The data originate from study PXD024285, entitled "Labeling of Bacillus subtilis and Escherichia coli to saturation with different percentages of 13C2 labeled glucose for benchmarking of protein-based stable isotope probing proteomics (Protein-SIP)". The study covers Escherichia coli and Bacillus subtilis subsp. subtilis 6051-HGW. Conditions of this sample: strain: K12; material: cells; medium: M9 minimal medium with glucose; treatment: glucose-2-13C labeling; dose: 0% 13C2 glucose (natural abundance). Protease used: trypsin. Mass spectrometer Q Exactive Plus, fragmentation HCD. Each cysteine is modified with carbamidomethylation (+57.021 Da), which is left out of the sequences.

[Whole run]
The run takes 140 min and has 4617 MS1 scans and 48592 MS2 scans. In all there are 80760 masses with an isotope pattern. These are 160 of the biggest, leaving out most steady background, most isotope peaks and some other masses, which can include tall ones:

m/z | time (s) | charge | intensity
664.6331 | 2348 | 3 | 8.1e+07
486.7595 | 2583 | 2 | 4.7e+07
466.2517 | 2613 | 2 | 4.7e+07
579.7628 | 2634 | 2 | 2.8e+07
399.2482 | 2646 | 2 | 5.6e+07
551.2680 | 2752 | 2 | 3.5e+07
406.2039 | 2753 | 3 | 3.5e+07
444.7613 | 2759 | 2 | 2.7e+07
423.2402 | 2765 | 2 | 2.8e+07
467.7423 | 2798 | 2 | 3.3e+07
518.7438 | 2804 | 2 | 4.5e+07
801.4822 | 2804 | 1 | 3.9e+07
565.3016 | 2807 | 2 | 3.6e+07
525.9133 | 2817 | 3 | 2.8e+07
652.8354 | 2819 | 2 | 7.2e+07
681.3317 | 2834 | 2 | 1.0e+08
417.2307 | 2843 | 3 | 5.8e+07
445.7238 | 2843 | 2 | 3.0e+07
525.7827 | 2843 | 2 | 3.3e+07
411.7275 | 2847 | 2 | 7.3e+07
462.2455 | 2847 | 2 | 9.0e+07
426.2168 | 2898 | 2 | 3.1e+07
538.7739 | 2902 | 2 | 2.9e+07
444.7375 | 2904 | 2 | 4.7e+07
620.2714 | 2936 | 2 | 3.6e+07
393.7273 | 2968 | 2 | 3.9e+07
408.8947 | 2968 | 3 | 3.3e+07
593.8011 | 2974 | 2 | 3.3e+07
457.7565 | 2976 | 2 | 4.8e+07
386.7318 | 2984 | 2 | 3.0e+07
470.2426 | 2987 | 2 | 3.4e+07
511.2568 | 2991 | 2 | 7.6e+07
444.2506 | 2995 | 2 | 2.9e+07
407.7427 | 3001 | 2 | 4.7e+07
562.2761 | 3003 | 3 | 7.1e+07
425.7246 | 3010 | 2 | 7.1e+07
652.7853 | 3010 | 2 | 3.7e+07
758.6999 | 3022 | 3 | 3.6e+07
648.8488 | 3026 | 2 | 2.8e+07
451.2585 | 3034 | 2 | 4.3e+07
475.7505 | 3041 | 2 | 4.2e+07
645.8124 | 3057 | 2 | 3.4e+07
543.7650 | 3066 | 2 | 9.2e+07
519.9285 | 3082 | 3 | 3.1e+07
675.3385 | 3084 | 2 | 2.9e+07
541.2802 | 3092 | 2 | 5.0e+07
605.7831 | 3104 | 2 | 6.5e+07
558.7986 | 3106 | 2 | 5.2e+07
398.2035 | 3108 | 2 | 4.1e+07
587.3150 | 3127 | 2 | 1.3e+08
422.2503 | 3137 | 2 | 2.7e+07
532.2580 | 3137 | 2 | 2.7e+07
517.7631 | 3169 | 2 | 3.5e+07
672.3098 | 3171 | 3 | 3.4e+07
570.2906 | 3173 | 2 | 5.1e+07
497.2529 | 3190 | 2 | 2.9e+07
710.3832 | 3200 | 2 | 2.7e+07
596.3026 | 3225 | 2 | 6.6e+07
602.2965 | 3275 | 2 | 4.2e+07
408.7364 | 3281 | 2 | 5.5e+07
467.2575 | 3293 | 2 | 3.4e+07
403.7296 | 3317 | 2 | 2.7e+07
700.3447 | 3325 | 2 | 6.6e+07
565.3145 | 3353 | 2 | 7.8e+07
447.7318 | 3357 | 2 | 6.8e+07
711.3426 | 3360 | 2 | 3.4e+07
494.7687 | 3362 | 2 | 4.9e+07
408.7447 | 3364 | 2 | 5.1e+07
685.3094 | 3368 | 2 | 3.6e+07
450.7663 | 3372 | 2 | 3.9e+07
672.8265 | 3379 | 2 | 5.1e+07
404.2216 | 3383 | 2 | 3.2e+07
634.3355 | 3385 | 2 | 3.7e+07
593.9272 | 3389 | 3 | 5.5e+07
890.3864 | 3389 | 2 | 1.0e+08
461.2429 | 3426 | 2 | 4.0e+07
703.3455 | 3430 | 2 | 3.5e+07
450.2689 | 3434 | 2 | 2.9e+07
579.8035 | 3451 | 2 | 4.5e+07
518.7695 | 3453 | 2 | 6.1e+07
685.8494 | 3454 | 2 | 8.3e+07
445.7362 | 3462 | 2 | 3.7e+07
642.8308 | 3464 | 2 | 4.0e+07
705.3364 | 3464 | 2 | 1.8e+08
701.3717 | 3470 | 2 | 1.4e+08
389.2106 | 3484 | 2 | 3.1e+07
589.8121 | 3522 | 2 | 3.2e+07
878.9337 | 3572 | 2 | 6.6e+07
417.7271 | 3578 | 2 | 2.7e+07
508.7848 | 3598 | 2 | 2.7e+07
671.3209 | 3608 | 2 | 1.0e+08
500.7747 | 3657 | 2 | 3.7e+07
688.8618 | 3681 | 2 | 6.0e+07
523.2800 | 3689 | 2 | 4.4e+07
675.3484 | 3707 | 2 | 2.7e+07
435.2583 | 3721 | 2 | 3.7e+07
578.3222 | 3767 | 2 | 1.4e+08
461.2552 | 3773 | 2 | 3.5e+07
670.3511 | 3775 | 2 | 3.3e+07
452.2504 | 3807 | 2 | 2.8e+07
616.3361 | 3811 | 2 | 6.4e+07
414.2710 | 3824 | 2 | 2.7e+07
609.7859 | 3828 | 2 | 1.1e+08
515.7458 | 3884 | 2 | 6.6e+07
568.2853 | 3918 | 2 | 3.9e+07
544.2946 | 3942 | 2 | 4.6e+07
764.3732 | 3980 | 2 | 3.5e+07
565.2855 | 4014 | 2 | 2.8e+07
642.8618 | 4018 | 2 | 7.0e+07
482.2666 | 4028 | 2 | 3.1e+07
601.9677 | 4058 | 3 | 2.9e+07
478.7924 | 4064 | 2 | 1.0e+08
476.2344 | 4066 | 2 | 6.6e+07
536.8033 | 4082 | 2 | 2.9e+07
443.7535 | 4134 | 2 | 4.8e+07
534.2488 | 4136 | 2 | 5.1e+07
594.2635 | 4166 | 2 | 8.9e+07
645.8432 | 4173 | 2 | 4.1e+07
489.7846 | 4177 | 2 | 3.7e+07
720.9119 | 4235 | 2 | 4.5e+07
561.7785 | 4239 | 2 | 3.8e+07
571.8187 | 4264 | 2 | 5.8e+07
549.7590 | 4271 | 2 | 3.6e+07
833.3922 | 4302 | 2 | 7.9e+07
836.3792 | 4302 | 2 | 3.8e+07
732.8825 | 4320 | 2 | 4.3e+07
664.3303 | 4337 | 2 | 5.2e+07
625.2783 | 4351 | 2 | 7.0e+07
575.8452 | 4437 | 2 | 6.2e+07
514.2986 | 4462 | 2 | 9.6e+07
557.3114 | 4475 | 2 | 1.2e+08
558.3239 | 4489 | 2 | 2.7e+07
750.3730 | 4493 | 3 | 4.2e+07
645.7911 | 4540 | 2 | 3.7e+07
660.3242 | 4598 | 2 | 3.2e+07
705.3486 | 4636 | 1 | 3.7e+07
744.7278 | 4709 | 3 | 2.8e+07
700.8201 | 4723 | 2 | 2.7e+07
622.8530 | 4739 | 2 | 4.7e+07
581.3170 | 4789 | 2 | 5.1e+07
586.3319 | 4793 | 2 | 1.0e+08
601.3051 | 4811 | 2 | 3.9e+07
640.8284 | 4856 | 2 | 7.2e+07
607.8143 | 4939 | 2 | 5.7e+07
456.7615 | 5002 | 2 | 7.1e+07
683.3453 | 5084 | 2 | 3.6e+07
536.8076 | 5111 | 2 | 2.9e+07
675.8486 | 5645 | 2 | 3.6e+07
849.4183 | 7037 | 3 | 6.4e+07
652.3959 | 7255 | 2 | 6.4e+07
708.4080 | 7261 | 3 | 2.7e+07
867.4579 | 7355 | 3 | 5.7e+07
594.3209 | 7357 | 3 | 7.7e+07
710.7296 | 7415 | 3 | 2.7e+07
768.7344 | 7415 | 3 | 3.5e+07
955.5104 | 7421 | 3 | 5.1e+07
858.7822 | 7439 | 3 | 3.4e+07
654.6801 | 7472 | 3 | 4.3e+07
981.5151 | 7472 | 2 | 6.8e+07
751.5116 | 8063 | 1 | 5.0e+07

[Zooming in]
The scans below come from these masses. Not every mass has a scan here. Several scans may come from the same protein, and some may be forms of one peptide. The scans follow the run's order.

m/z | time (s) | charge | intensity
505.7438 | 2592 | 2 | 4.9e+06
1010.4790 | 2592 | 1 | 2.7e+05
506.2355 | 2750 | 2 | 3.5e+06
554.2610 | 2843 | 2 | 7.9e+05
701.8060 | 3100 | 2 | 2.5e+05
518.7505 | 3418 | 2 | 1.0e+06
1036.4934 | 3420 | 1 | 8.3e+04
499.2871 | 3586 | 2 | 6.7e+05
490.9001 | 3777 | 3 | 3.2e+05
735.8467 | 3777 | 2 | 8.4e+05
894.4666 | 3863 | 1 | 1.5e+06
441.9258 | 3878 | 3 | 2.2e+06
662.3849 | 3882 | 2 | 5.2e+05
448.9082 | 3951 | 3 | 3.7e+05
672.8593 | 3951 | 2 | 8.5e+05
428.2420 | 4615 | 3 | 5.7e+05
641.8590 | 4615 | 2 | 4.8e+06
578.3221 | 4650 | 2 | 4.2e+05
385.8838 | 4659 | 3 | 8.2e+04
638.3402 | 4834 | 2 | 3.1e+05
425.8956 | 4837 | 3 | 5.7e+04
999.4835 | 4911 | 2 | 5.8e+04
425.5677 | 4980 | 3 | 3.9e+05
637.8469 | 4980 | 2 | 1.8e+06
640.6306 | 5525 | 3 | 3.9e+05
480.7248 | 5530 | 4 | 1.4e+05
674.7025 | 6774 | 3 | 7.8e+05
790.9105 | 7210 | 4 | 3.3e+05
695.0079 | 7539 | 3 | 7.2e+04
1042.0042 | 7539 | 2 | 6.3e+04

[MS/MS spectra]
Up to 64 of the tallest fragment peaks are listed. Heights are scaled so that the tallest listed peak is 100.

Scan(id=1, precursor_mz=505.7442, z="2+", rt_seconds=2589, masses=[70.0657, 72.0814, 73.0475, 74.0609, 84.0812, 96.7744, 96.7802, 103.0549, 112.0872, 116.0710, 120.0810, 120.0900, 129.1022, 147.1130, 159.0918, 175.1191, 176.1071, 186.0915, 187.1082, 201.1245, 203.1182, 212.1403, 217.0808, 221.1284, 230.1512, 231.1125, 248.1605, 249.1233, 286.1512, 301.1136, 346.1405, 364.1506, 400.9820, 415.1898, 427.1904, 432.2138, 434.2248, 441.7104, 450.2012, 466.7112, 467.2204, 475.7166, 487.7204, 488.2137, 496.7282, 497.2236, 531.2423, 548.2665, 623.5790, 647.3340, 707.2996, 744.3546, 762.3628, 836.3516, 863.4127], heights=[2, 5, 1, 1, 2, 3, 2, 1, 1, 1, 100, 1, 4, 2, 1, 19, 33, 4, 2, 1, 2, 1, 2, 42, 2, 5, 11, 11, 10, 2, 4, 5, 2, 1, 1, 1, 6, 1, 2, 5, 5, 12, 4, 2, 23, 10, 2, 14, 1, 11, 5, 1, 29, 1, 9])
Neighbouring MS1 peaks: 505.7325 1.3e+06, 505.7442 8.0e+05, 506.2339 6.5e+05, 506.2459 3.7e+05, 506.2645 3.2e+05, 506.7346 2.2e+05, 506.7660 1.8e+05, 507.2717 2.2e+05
Proposed sequence: FTDVNGETK - firm, 99%
Source protein: DNA-binding protein StpA (stpA, P0ACG2)
Peak assignments:
y1: 147.1130
y2: 248.1605
y4: 434.2248
y5: 548.2665
y6: 647.3340
y7: 762.3628
y8: 863.4127
y8++: 432.2138
b2: 249.1233
b3: 364.1506
y1-H2O: 129.1022
y2-H2O: 230.1512
y5-NH3: 531.2423
y7-H2O: 744.3546
b2-H2O: 231.1125
b3-H2O: 346.1405
a2: 221.1284
internal TD: 217.0808
internal NGE: 301.1136
imm(V): 72.0814
imm(T): 74.0609
imm(K-NH3): 84.0812
imm(F): 120.0810

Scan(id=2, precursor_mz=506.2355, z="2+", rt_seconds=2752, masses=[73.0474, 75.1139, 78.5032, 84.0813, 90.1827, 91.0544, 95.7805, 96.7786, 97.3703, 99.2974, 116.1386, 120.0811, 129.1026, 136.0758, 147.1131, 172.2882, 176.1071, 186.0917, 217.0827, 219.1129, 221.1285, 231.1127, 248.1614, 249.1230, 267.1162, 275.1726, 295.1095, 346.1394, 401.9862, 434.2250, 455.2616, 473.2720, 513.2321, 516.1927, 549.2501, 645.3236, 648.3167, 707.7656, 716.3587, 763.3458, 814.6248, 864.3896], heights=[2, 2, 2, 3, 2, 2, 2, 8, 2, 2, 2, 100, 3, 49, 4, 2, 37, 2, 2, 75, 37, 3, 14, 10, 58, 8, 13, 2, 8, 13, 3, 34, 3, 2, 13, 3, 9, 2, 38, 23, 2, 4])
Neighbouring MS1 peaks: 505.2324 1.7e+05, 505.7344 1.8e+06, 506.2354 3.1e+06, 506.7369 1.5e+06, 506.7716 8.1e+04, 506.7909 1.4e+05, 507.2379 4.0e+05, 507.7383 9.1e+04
Compared with scan 1, this peptide measures about 0.98 Da heavier. Shared peaks include scan 1's b2, y1, y2 and y4. Moved by the same mass: that scan's y5 to 549.2501, y6 to 648.3167, y7 to 763.3458, y8 to 864.3896.
Proposed sequence: FTDVN(+0.98)GETK - firm, 99%
Source protein: DNA-binding protein StpA (stpA, P0ACG2)
Peak assignments:
y1: 147.1131
y2: 248.1614
y4: 434.2250
y5: 549.2501
y6: 648.3167
y7: 763.3458
y8: 864.3896
b2: 249.1230
y1-H2O: 129.1026
b2-H2O: 231.1127
b3-H2O: 346.1394
a2: 221.1285
imm(K-NH3): 84.0813
imm(F): 120.0811

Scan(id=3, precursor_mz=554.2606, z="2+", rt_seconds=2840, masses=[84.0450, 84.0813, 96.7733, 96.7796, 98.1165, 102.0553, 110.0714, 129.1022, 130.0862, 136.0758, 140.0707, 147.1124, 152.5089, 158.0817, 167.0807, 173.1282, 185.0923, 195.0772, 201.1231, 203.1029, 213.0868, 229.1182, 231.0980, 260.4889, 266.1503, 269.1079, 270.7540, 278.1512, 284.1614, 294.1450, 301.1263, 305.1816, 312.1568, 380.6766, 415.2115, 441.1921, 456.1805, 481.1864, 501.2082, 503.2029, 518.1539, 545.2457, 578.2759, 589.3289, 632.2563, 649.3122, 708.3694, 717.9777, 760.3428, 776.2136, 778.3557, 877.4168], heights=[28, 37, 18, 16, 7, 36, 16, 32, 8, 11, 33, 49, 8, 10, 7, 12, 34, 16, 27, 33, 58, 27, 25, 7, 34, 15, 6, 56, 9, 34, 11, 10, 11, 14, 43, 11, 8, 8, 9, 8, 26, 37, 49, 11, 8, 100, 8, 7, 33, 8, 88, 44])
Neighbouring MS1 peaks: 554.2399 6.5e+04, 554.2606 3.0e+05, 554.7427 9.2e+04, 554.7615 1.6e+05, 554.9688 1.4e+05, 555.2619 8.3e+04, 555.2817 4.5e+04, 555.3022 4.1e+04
Proposed sequence: ETVEAYHMK - firm, 99%
Source protein: UTP--glucose-1-phosphate uridylyltransferase (galU, P0AEP5)
Peak assignments:
y1: 147.1124
y2: 278.1512
y3: 415.2115
y4: 578.2759
y5: 649.3122
y6: 778.3557
y7: 877.4168
b2: 231.0980
y1-H2O: 129.1022
y1-NH3: 130.0862
y6-H2O: 760.3428
y6-H2O++: 380.6766
b2-H2O: 213.0868
b3-H2O: 312.1568
b4-H2O: 441.1921
a1: 102.0553
a2: 203.1029
internal TV-CO: 173.1282
internal TV: 201.1231
internal VE: 229.1182
internal HM: 269.1079
internal EAYH: 501.2082
internal AYHM: 503.2029
imm(E-H2O): 84.0450
imm(K-NH3): 84.0813
imm(H): 110.0714
imm(Y): 136.0758

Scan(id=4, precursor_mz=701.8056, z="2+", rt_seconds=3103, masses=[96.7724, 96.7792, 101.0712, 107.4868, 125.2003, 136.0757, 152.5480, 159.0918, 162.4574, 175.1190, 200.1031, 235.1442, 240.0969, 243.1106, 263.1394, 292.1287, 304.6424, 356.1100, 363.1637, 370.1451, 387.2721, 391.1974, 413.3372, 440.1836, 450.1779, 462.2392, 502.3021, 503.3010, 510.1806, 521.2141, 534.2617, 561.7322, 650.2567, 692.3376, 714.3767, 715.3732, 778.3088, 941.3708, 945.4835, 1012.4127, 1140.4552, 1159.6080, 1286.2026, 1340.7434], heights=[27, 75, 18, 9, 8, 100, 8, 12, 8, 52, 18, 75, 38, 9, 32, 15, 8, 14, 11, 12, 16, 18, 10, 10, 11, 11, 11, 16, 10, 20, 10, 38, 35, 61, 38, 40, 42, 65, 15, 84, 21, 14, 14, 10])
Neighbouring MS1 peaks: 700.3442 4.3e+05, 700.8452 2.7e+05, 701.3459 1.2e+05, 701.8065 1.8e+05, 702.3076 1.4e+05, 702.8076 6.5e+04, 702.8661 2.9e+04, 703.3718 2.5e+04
Proposed sequence: VYQAYQEACDR - firm, 99%
Source protein: DNA helicase II (uvrD, P03018)
Peak assignments:
y1: 175.1190
y3: 450.1779
y4: 521.2141
y5: 650.2567
y6: 778.3088
y7: 941.3708
y8: 1012.4127
y9: 1140.4552
b2: 263.1394
b3: 391.1974
b4: 462.2392
y9-H2O++: 561.7322
a2: 235.1442
internal QA: 200.1031
internal YQ: 292.1287
internal YQA: 363.1637
imm(Q): 101.0712
imm(Y): 136.0757

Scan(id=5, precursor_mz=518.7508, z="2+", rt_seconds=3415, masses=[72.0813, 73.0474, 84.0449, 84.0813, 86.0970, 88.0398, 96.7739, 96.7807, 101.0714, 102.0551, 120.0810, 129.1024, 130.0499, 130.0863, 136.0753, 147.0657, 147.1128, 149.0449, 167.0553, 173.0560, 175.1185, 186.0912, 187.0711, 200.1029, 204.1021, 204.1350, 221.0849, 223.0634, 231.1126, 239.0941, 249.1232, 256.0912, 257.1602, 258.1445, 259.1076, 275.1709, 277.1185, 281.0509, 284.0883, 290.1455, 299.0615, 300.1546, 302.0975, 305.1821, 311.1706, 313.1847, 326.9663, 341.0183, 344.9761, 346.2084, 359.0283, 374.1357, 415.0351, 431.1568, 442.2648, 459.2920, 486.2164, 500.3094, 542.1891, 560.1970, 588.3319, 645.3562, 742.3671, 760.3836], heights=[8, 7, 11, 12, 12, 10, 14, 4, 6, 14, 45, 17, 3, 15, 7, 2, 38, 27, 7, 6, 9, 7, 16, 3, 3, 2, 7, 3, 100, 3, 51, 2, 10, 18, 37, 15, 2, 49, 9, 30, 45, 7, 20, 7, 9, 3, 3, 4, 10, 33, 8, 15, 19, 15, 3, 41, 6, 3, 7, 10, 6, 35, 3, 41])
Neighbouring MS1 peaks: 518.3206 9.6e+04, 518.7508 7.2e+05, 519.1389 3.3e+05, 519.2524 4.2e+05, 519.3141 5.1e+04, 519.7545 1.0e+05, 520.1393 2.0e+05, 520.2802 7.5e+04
Proposed sequence: EFDGELAQK - firm, 99%
Source protein: Flagellar motor switch protein FliG (fliG, P0ABZ3)
Peak assignments:
y1: 147.1128
y2: 275.1709
y3: 346.2084
y4: 459.2920
y5: 588.3319
y6: 645.3562
y7: 760.3836
b2: 277.1185
y1-H2O: 129.1024
y1-NH3: 130.0863
y2-H2O: 257.1602
y2-NH3: 258.1445
y4-NH3: 442.2648
y7-H2O: 742.3671
b2-H2O: 259.1076
b3-H2O: 374.1357
b4-H2O: 431.1568
b5-H2O: 560.1970
a1: 102.0551
a2: 249.1232
internal DG: 173.0560
internal GE: 187.0711
internal AQ: 200.1029
internal DGE-H2O: 284.0883
internal GEL: 300.1546
internal DGE: 302.0975
internal LAQ: 313.1847
imm(E-H2O): 84.0449
imm(K-NH3): 84.0813
imm(L/I): 86.0970
imm(D): 88.0398
imm(Q): 101.0714
imm(F): 120.0810

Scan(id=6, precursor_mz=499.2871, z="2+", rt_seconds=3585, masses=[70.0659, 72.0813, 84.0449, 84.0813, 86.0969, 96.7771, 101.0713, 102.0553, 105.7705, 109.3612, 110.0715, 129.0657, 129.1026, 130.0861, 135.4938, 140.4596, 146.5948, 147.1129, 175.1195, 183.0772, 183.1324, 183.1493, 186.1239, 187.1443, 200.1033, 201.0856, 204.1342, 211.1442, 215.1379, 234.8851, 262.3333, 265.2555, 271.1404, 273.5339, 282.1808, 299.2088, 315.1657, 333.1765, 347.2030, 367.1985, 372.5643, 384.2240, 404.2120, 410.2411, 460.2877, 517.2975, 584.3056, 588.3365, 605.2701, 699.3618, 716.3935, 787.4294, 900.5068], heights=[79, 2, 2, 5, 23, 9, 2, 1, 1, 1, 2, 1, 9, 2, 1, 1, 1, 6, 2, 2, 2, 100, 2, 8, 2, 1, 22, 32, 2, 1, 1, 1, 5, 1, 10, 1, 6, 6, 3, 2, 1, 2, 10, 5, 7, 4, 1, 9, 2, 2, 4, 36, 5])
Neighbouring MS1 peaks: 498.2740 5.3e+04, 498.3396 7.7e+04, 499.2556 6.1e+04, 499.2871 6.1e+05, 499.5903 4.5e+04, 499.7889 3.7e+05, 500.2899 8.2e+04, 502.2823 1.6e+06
Proposed sequence: PIAQALAEGK - firm, 99%
Source protein: DNA-binding protein StpA (stpA, P0ACG2)
Peak assignments:
y1: 147.1129
y2: 204.1342
y3: 333.1765
y4: 404.2120
y5: 517.2975
y6: 588.3365
y7: 716.3935
y8: 787.4294
y9: 900.5068
b2: 211.1442
b3: 282.1808
b4: 410.2411
y1-H2O: 129.1026
y1-NH3: 130.0861
y2-H2O: 186.1239
y3-H2O: 315.1657
y7-NH3: 699.3618
a2: 183.1493
internal AE-H2O: 183.0772
internal AQ: 200.1033
internal AE: 201.0856
internal AQA: 271.1404
internal IAQA: 384.2240
imm(P): 70.0659
imm(E-H2O): 84.0449
imm(K-NH3): 84.0813
imm(L/I): 86.0969
imm(Q): 101.0713
imm(E): 102.0553

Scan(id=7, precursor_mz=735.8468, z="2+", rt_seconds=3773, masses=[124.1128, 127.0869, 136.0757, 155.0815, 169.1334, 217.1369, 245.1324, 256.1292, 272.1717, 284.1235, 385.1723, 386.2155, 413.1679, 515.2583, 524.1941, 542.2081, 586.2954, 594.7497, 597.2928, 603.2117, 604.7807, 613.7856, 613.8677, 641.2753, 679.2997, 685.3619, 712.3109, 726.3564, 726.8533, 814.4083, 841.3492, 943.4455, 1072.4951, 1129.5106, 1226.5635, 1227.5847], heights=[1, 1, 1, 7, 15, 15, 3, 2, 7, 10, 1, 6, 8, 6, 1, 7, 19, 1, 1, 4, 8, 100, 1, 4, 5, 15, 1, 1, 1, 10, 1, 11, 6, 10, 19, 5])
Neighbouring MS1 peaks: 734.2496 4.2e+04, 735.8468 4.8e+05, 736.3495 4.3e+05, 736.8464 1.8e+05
Proposed sequence: LMPGEEEVAENPR - firm, 99%
Source protein: Ribosomal RNA small subunit methyltransferase H (rsmH, P60391)
Peak assignments:
y2: 272.1717
y3: 386.2155
y4: 515.2583
y5: 586.2954
y6: 685.3619
y7: 814.4083
y8: 943.4455
y9: 1072.4951
y10: 1129.5106
y11: 1226.5635
y11++: 613.7856
y12++: 679.2997
b2: 245.1324
y11-H2O++: 604.7807
a2: 217.1369
p-H2O++: 726.8533
internal PG-CO: 127.0869
internal PG: 155.0815
internal PGE: 284.1235
internal PGEE: 413.1679
internal PGEEE: 542.2081
internal PGEEEV: 641.2753

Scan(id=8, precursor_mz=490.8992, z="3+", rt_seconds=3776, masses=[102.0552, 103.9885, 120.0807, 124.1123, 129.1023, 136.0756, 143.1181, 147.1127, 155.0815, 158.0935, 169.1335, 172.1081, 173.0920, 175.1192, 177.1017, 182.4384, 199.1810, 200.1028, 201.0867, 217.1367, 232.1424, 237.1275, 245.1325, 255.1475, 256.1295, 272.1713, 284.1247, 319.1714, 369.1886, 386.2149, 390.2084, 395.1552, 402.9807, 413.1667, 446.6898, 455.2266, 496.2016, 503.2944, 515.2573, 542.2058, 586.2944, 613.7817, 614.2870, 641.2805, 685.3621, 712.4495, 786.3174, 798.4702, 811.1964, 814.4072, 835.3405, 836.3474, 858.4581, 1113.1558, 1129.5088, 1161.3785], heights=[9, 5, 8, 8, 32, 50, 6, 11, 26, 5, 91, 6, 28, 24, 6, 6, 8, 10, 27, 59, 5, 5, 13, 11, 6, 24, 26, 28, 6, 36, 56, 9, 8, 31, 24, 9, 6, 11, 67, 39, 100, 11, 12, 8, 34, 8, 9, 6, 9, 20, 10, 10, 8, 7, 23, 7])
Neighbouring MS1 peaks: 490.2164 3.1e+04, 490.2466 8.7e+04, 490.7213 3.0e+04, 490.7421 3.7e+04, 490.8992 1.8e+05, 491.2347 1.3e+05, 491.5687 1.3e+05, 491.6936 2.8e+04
The same neutral mass as scan 7, in a different charge state and at about the same time. Recurring here: scan 7's y2, y3, y4, y5, y6, y7, y10 and y11++.
Proposed sequence: LMPGEEEVAENPR - firm, 99%
Source protein: Ribosomal RNA small subunit methyltransferase H (rsmH, P60391)
Peak assignments:
y1: 175.1192
y2: 272.1713
y3: 386.2149
y4: 515.2573
y5: 586.2944
y6: 685.3621
y7: 814.4072
y10: 1129.5088
y11++: 613.7817
b2: 245.1325
y1-NH3: 158.0935
y2-NH3: 255.1475
y3-NH3: 369.1886
a2: 217.1367
internal PGE: 284.1247
internal PGEE: 413.1667
internal PGEEE: 542.2058
internal PGEEEV: 641.2805
imm(E): 102.0552
y11++ isotope: 614.2870

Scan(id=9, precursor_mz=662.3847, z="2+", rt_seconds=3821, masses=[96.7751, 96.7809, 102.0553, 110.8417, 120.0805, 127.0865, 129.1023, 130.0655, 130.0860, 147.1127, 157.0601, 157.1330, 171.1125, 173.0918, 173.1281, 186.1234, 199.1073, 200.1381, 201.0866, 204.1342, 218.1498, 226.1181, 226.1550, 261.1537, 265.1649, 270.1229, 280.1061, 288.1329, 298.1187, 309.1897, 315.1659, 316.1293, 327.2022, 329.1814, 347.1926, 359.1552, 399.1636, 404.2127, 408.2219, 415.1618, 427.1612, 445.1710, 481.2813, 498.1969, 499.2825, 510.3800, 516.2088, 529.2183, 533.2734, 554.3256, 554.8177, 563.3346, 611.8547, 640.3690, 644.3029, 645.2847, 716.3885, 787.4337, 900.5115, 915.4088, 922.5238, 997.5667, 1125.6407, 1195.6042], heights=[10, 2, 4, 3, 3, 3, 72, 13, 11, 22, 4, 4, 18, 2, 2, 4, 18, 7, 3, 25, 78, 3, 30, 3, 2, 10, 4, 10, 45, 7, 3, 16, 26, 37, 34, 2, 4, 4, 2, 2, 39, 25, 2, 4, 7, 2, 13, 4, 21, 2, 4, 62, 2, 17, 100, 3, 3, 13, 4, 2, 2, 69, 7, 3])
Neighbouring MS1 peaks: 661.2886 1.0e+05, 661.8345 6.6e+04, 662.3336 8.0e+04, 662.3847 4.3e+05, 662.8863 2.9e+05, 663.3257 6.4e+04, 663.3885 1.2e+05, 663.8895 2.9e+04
Relative to scan 6, this peptide measures about 326.20 Da heavier. Recurring here: scan 6's y1, y2, y4, y7, y8 and y9.
Proposed sequence: TPKPIAQALAEGK - firm, 99%
Source protein: DNA-binding protein StpA (stpA, P0ACG2)
Peak assignments:
y1: 147.1127
y2: 204.1342
y4: 404.2127
y7: 716.3885
y8: 787.4337
y9: 900.5115
y10: 997.5667
y10++: 499.2825
y11++: 563.3346
y12++: 611.8547
b2: 199.1073
b3: 327.2022
y1-H2O: 129.1023
y1-NH3: 130.0860
y2-H2O: 186.1234
y3-H2O: 315.1659
y11-H2O++: 554.3256
y11-NH3++: 554.8177
b3-H2O: 309.1897
a2: 171.1125
imm(E): 102.0553

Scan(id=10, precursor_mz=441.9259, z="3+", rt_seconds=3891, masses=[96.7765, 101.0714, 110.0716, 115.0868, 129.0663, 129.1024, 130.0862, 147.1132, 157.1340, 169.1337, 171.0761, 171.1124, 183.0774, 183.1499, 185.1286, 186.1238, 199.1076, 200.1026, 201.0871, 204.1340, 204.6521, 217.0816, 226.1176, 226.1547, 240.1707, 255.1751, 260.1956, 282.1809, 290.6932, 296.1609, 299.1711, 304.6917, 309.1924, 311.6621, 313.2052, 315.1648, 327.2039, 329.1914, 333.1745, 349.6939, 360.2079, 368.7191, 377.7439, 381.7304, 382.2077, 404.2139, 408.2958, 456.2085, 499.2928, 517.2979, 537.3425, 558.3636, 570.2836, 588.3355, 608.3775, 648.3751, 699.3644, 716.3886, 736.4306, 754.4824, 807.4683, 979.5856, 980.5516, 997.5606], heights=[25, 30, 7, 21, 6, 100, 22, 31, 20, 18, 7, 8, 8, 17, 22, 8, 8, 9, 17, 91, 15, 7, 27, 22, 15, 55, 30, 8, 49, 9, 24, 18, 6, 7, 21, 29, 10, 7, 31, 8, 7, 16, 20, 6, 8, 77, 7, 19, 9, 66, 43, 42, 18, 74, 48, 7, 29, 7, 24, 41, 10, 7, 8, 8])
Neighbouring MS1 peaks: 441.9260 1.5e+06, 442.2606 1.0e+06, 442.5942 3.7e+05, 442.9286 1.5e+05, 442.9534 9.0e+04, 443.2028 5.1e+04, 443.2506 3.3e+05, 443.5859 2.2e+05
Same neutral mass as scan 9, at another charge. The peaks in common include that scan's b2, b3, y1, y2, y4, y7, y10 and y10++.
Proposed sequence: TPKPIAQALAEGK - firm, 99%
Source protein: DNA-binding protein StpA (stpA, P0ACG2)
Peak assignments:
y1: 147.1132
y2: 204.1340
y3: 333.1745
y4: 404.2139
y5: 517.2979
y6: 588.3355
y7: 716.3886
y10: 997.5606
y10++: 499.2928
b2: 199.1076
b3: 327.2039
b5: 537.3425
b6: 608.3775
b6++: 304.6917
b7: 736.4306
b7++: 368.7191
b8: 807.4683
y1-H2O: 129.1024
y1-NH3: 130.0862
y2-H2O: 186.1238
y3-H2O: 315.1648
y7-NH3: 699.3644
y7-H2O++: 349.6939
y10-NH3: 980.5516
b3-H2O: 309.1924
b7-NH3++: 360.2079
a2: 171.1124
internal IA-CO: 157.1340
internal AE-H2O: 183.0774
internal IA: 185.1286
internal AQ: 200.1026
internal AE: 201.0871
internal PK: 226.1547
internal PIA: 282.1809
imm(Q): 101.0714

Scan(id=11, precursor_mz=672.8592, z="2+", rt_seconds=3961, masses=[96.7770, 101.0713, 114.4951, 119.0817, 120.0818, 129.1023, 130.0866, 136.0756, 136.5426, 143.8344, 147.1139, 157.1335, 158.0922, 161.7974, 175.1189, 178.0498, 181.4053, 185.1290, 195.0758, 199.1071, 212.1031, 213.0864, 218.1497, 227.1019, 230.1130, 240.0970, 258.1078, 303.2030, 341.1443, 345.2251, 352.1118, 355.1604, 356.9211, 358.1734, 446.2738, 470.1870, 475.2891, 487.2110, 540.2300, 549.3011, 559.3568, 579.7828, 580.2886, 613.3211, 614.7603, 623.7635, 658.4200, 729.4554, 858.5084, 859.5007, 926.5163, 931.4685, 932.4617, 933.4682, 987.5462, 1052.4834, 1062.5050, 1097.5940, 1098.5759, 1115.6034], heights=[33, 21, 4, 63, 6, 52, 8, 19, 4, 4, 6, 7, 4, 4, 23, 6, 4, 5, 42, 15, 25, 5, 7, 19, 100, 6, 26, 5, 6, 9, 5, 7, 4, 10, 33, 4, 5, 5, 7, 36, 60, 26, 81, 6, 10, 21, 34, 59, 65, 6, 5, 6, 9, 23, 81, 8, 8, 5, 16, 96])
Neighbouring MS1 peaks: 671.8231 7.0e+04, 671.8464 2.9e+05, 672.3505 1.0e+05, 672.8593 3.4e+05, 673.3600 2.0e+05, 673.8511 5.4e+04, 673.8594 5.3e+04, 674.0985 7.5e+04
Proposed sequence: TQQEEAVITAVR - firm, 99%
Source protein: Flagellar motor switch protein FliG (fliG, P0ABZ3)
Peak assignments:
y1: 175.1189
y3: 345.2251
y4: 446.2738
y5: 559.3568
y6: 658.4200
y7: 729.4554
y8: 858.5084
y9: 987.5462
y10: 1115.6034
b2: 230.1130
b3: 358.1734
b4: 487.2110
y1-NH3: 158.0922
y10-H2O: 1097.5940
y10-NH3: 1098.5759
y10-H2O++: 549.3011
y11-H2O++: 613.3211
b2-H2O: 212.1031
b2-NH3: 213.0864
b3-NH3: 341.1443
b4-NH3: 470.1870
internal QE-H2O: 240.0970
internal QE: 258.1078
imm(Q): 101.0713

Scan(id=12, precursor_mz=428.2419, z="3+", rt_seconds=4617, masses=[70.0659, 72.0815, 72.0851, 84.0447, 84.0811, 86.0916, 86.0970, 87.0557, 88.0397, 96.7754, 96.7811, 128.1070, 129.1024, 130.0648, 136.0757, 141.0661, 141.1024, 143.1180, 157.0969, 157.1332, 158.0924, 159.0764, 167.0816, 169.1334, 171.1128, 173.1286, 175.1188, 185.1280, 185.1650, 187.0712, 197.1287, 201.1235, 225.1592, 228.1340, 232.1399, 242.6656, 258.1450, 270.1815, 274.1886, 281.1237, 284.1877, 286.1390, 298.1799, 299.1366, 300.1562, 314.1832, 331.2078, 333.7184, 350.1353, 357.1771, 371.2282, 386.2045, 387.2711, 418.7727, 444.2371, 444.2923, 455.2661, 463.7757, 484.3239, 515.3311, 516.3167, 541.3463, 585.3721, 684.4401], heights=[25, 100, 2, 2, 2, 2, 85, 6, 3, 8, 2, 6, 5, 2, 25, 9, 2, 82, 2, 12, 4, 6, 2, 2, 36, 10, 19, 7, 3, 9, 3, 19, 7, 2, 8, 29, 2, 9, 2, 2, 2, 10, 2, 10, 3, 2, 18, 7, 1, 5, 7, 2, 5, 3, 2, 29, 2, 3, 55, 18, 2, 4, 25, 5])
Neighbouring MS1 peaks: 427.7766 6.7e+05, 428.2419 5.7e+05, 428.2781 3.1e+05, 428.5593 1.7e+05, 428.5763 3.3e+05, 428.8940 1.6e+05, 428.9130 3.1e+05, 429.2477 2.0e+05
Proposed sequence: ADVAPSNLAIVGR - firm, 99%
Source protein: UTP--glucose-1-phosphate uridylyltransferase (galU, P0AEP5)
Peak assignments:
y1: 175.1188
y2: 232.1399
y3: 331.2078
y4: 444.2923
y5: 515.3311
y9++: 463.7757
b2: 187.0712
b3: 286.1390
b4: 357.1771
y1-NH3: 158.0924
y3-NH3: 314.1832
y9-NH3++: 455.2661
a2: 159.0764
a3: 258.1450
internal VG-CO: 129.1024
internal VG: 157.0969
internal LA-CO: 157.1332
internal LA: 185.1280
internal NL: 228.1340
internal PSN-H2O: 281.1237
internal PSN: 299.1366
internal SNLA: 386.2045
imm(P): 70.0659
imm(V): 72.0815
imm(L/I): 86.0970
imm(N): 87.0557
imm(D): 88.0397
Looks chimeric with: GLVTPVLR (2+), giving b2 171.1128, b3 270.1815, b4 371.2282, y3 387.2711, y4 484.3239, y5 585.3721, y6 684.4401

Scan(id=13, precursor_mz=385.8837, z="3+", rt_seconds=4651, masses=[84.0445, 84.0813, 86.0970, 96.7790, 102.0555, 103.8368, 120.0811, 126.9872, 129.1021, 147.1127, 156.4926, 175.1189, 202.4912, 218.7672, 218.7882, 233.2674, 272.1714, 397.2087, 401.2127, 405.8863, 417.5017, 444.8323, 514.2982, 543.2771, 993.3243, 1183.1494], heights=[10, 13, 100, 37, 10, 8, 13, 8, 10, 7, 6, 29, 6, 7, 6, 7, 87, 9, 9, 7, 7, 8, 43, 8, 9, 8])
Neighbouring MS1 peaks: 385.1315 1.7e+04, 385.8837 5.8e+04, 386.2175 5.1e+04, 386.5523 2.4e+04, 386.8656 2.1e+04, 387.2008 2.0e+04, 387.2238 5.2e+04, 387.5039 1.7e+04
Proposed sequence: QTLAEVIEPR - firm, 99%
Source protein: Cell division protein FtsA (ftsA, P0ABH2)
Peak assignments:
y1: 175.1189
y2: 272.1714
y3: 401.2127
y4: 514.2982
b5: 543.2771
b4-NH3: 397.2087
imm(E-H2O): 84.0445
imm(L/I): 86.0970
imm(E): 102.0555

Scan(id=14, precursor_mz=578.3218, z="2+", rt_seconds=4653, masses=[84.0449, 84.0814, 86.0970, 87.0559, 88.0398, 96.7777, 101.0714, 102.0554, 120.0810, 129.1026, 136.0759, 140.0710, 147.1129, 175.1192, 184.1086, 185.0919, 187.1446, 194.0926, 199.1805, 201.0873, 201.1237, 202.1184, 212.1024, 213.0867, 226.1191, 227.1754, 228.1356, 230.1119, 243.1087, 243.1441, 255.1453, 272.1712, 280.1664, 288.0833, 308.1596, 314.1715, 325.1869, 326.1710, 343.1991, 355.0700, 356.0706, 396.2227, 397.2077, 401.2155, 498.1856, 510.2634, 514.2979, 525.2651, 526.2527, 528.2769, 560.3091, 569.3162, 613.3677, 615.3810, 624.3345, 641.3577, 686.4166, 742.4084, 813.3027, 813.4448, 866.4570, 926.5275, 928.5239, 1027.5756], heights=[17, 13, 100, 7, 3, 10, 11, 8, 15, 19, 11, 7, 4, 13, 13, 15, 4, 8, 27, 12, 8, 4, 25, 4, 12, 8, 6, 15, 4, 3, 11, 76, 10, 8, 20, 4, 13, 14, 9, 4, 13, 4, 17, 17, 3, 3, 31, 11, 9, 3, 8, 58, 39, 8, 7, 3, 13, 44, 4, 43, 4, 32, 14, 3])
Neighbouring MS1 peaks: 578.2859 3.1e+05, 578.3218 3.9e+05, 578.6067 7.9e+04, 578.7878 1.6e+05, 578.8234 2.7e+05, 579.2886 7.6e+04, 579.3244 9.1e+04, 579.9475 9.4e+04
The same neutral mass as scan 13, in a different charge state and at about the same time. Recurring here: that scan's y1, y2, y3 and y4.
Proposed sequence: QTLAEVIEPR - firm, 99%
Source protein: Cell division protein FtsA (ftsA, P0ABH2)
Peak assignments:
y1: 175.1192
y2: 272.1712
y3: 401.2155
y4: 514.2979
y5: 613.3677
y6: 742.4084
y7: 813.4448
y8: 926.5275
y9: 1027.5756
b2: 230.1119
b3: 343.1991
y2-NH3: 255.1453
b2-H2O: 212.1024
b2-NH3: 213.0867
b3-H2O: 325.1869
b3-NH3: 326.1710
b4-H2O: 396.2227
b4-NH3: 397.2077
b5-H2O: 525.2651
b5-NH3: 526.2527
b6-H2O: 624.3345
b8-H2O: 866.4570
a1: 101.0714
a2: 202.1184
p-H2O++: 569.3162
internal AE: 201.0873
internal LAE: 314.1715
imm(E-H2O): 84.0449
imm(L/I): 86.0970
imm(E): 102.0554

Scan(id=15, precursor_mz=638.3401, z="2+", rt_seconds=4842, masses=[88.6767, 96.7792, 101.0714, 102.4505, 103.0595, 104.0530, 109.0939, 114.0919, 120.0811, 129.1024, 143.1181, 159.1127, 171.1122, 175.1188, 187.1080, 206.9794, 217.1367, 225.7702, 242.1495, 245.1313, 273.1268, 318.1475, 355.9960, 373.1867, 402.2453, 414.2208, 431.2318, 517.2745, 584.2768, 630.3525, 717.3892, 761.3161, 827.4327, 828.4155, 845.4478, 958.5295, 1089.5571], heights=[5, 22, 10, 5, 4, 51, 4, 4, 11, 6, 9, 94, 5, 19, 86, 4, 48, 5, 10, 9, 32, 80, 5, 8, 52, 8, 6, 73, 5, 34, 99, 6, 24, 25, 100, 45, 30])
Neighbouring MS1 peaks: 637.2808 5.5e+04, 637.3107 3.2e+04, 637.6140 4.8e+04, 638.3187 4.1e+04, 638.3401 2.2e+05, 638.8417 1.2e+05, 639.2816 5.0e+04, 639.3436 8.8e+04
Proposed sequence: SVMLQSLN(+0.98)NIR - firm, 98%
Source protein: DNA-binding protein StpA (stpA, P0ACG2)
Peak assignments:
y1: 175.1188
y3: 402.2453
y4: 517.2745
y5: 630.3525
y6: 717.3892
y7: 845.4478
y8: 958.5295
b2: 187.1080
b3: 318.1475
b4: 431.2318
y7-H2O: 827.4327
y7-NH3: 828.4155
y7-H2O++: 414.2208
a2: 159.1127
internal ML-CO: 217.1367
internal LQ: 242.1495
internal ML: 245.1313
imm(Q): 101.0714
imm(M): 104.0530

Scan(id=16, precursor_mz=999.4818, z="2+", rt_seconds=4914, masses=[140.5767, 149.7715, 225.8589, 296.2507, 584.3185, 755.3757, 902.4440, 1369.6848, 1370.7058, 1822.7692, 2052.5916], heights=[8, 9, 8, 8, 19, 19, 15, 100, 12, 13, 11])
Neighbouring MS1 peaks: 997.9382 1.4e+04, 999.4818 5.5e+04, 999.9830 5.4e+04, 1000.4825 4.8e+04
Proposed sequence: IEEEGAPEQLFGNPQSPR - tentative, 60%
Source protein: Histidine/lysine/arginine/ornithine transport ATP-binding protein HisP (hisP, P07109), if the peptide is right
Peak assignments:
y5: 584.3185
y7: 755.3757
y8: 902.4440
y12: 1369.6848

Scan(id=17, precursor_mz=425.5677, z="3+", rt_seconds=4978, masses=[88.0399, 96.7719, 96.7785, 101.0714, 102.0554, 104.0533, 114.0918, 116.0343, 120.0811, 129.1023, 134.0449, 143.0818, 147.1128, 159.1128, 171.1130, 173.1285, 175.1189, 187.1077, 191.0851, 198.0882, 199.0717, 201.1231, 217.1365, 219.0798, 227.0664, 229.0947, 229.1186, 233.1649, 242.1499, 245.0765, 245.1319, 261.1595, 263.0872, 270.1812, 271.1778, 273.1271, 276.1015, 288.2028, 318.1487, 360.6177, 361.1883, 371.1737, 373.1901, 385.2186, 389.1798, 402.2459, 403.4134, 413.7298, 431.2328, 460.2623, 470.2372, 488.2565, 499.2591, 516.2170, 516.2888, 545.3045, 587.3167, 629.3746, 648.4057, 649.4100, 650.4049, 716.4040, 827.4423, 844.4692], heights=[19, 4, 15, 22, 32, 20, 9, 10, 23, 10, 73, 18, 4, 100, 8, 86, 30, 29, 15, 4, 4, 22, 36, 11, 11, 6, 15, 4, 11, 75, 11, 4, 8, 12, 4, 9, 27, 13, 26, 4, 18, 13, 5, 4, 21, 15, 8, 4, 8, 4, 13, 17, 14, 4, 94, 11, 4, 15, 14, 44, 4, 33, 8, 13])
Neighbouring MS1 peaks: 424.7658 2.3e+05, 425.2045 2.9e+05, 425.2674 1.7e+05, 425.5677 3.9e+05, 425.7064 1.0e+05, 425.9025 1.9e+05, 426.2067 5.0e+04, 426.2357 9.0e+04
Compared with scan 15, the neutral mass is about 0.98 Da lighter. Shared peaks include scan 15's b2, b3, b4, y1 and y3. Moved by the same mass: that scan's y4 to 516.2888, y5 to 629.3746, y6 to 716.4040, y7 to 844.4692.
Proposed sequence: SVMLQSLNNIR - firm, 99%
Source protein: DNA-binding protein StpA (stpA, P0ACG2)
Peak assignments:
y1: 175.1189
y2: 288.2028
y3: 402.2459
y4: 516.2888
y5: 629.3746
y6: 716.4040
y7: 844.4692
b2: 187.1077
b3: 318.1487
b4: 431.2328
y2-NH3: 271.1778
y3-NH3: 385.2186
y4-NH3: 499.2591
y7-NH3: 827.4423
y7-H2O++: 413.7298
a2: 159.1128
internal MLQ: 373.1901
imm(Q): 101.0714
imm(M): 104.0533

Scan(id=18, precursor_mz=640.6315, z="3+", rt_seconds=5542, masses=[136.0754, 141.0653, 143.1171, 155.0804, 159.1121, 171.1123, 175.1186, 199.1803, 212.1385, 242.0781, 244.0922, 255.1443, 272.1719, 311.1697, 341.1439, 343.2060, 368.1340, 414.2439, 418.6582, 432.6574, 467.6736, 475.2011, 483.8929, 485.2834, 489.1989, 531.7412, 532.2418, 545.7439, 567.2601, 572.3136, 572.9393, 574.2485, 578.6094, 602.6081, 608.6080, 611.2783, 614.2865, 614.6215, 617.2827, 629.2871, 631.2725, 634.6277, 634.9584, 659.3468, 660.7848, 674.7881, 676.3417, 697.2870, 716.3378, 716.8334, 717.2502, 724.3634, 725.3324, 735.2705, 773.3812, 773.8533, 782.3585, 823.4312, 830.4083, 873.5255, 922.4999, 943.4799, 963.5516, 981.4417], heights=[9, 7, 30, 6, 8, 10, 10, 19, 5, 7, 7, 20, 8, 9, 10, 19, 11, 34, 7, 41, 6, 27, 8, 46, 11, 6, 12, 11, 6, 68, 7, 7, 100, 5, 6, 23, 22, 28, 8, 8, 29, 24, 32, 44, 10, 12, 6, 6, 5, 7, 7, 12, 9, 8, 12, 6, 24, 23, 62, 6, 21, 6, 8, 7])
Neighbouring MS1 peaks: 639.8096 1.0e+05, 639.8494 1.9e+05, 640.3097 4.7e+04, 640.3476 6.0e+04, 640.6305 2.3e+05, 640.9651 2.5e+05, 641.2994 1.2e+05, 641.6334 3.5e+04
Proposed sequence: ADGINPEELLGNSSAAAPR and a calcium ion in place of two protons (+37.947 Da), position not fixed by the fragments - good, 90%
Source protein: DNA-binding protein StpA (stpA, P0ACG2)
Peak assignments:
y1: 175.1186
y2: 272.1719
y3: 343.2060
y4: 414.2439
y5: 485.2834
y6: 572.3136
y7: 659.3468
y8: 773.3812
y9: 830.4083
y10: 943.4799
y14++: 725.3324
y15++: 782.3585
y17+++: 578.6094
b3: 244.0922
b7: 735.2705
y2-NH3: 255.1443
y14-H2O++: 716.3378
y14-NH3++: 716.8334
y15-NH3++: 773.8533
b7-H2O: 717.2502
p-H2O+++: 634.6277
p-NH3+++: 634.9584
internal GI-CO: 143.1171
internal GI: 171.1123
internal AAAP: 311.1697

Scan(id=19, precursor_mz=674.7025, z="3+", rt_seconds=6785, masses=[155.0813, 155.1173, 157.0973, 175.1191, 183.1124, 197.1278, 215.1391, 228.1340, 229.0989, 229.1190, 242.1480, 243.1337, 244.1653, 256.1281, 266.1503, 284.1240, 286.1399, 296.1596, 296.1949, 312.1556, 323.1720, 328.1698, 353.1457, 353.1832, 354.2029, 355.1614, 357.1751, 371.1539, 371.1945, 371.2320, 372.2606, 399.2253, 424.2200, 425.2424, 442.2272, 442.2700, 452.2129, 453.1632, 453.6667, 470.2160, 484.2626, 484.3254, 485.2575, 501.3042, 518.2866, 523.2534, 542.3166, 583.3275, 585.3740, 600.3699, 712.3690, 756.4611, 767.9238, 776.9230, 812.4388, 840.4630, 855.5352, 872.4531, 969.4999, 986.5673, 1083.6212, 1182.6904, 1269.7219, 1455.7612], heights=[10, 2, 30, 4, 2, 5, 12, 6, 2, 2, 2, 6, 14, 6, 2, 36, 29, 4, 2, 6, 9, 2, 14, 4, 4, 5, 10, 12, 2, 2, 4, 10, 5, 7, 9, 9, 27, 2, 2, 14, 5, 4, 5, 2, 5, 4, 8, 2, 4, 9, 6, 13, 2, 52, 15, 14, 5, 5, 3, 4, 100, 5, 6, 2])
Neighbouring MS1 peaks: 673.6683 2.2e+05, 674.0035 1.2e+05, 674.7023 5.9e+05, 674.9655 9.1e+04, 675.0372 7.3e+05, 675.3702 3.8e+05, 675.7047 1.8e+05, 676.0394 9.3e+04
Proposed sequence: GVELAPGESVPMVGVVEKPK - firm, 99%
Source protein: UTP--glucose-1-phosphate uridylyltransferase (galU, P0AEP5)
Peak assignments:
y2: 244.1653
y3: 372.2606
y4: 501.3042
y5: 600.3699
y7: 756.4611
y8: 855.5352
y9: 986.5673
y10: 1083.6212
y10++: 542.3166
y11: 1182.6904
y12: 1269.7219
y15++: 776.9230
y16++: 812.4388
b2: 157.0973
b3: 286.1399
b4: 399.2253
y4-H2O++: 242.1480
y15-H2O++: 767.9238
internal PG: 155.0813
internal VP: 197.1278
internal EL-CO: 215.1391
internal PM: 229.0989
internal VE: 229.1190
internal EL: 243.1337
internal PGE: 284.1240
internal VPM: 328.1698
internal APGE: 355.1614
internal PGES: 371.1539
internal PMVGVV: 583.3275

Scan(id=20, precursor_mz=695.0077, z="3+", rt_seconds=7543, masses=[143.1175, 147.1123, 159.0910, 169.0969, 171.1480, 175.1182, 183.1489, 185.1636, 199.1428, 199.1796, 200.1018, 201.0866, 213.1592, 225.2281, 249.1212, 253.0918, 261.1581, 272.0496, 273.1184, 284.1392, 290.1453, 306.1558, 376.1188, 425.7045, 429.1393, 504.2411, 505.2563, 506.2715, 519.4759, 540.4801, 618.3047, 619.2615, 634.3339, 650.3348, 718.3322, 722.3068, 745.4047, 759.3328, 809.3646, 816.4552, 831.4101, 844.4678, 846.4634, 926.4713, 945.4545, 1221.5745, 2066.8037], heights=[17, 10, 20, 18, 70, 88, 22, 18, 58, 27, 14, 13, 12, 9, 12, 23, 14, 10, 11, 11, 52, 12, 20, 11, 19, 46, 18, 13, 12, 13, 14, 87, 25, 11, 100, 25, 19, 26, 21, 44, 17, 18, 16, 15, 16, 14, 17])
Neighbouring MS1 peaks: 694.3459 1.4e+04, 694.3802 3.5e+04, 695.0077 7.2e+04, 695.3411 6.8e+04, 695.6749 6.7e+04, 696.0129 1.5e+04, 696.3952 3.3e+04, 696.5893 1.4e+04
Proposed sequence: IIDEMFLFENLVDVDDR - firm, 99%
Source protein: Flagellar motor switch protein FliG (fliG, P0ABZ3)
Peak assignments:
y1: 175.1182
y2: 290.1453
y4: 504.2411
y5: 619.2615
y6: 718.3322
y7: 831.4101
y8: 945.4545
y10: 1221.5745
y2-NH3: 273.1184
a2: 199.1796

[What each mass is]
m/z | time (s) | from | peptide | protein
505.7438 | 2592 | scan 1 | FTDVNGETK | stpA
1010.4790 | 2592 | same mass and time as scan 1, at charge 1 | FTDVNGETK | stpA
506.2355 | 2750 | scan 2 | FTDVN(+0.98)GETK | stpA
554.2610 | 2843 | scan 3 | ETVEAYHMK | galU
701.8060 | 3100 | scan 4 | VYQAYQEACDR | uvrD
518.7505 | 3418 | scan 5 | EFDGELAQK | fliG
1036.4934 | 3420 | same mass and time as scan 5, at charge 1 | EFDGELAQK | fliG
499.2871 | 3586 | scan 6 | PIAQALAEGK | stpA
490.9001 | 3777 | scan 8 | LMPGEEEVAENPR | rsmH
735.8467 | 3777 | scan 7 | LMPGEEEVAENPR | rsmH
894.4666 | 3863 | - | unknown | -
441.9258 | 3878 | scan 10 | TPKPIAQALAEGK | stpA
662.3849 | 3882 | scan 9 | TPKPIAQALAEGK | stpA
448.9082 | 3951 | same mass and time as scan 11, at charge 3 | TQQEEAVITAVR | fliG
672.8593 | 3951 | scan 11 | TQQEEAVITAVR | fliG
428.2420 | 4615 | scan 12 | ADVAPSNLAIVGR | galU
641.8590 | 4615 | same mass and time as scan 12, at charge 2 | ADVAPSNLAIVGR | galU
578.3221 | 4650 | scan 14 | QTLAEVIEPR | ftsA
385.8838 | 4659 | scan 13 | QTLAEVIEPR | ftsA
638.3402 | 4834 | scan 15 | SVMLQSLN(+0.98)NIR | stpA
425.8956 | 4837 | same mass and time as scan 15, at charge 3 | SVMLQSLN(+0.98)NIR | stpA
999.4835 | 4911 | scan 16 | IEEEGAPEQLFGNPQSPR (uncertain) | hisP, if the peptide is right
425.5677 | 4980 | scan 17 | SVMLQSLNNIR | stpA
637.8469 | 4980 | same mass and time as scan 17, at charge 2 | SVMLQSLNNIR | stpA
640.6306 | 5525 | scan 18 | ADGINPEELLGNSSAAAPR with a calcium ion in place of two protons (+37.947 Da); the site is not settled | stpA
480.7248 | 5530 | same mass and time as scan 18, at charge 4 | ADGINPEELLGNSSAAAPR and a calcium ion in place of two protons (+37.947 Da), position not fixed by the fragments | stpA
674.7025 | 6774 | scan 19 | GVELAPGESVPMVGVVEKPK | galU
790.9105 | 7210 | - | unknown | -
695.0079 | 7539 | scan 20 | IIDEMFLFENLVDVDDR | fliG
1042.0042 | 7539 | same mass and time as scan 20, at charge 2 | IIDEMFLFENLVDVDDR | fliG

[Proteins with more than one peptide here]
- Scans 1, 2, 6, 9, 10, 15, 17 and 18: 5 peptides of DNA-binding protein StpA (stpA, P0ACG2). These scans cover residues 2-12, 67-85, 99-107 and 115-127 of its 134 residues.
- Scans 3, 12 and 19: 3 peptides of UTP--glucose-1-phosphate uridylyltransferase (galU, P0AEP5). These scans cover residues 185-217 and 252-260 of its 302 residues.
- Scans 5, 11 and 20: 3 peptides of Flagellar motor switch protein FliG (fliG, P0ABZ3). These scans cover residues 208-245 of its 331 residues.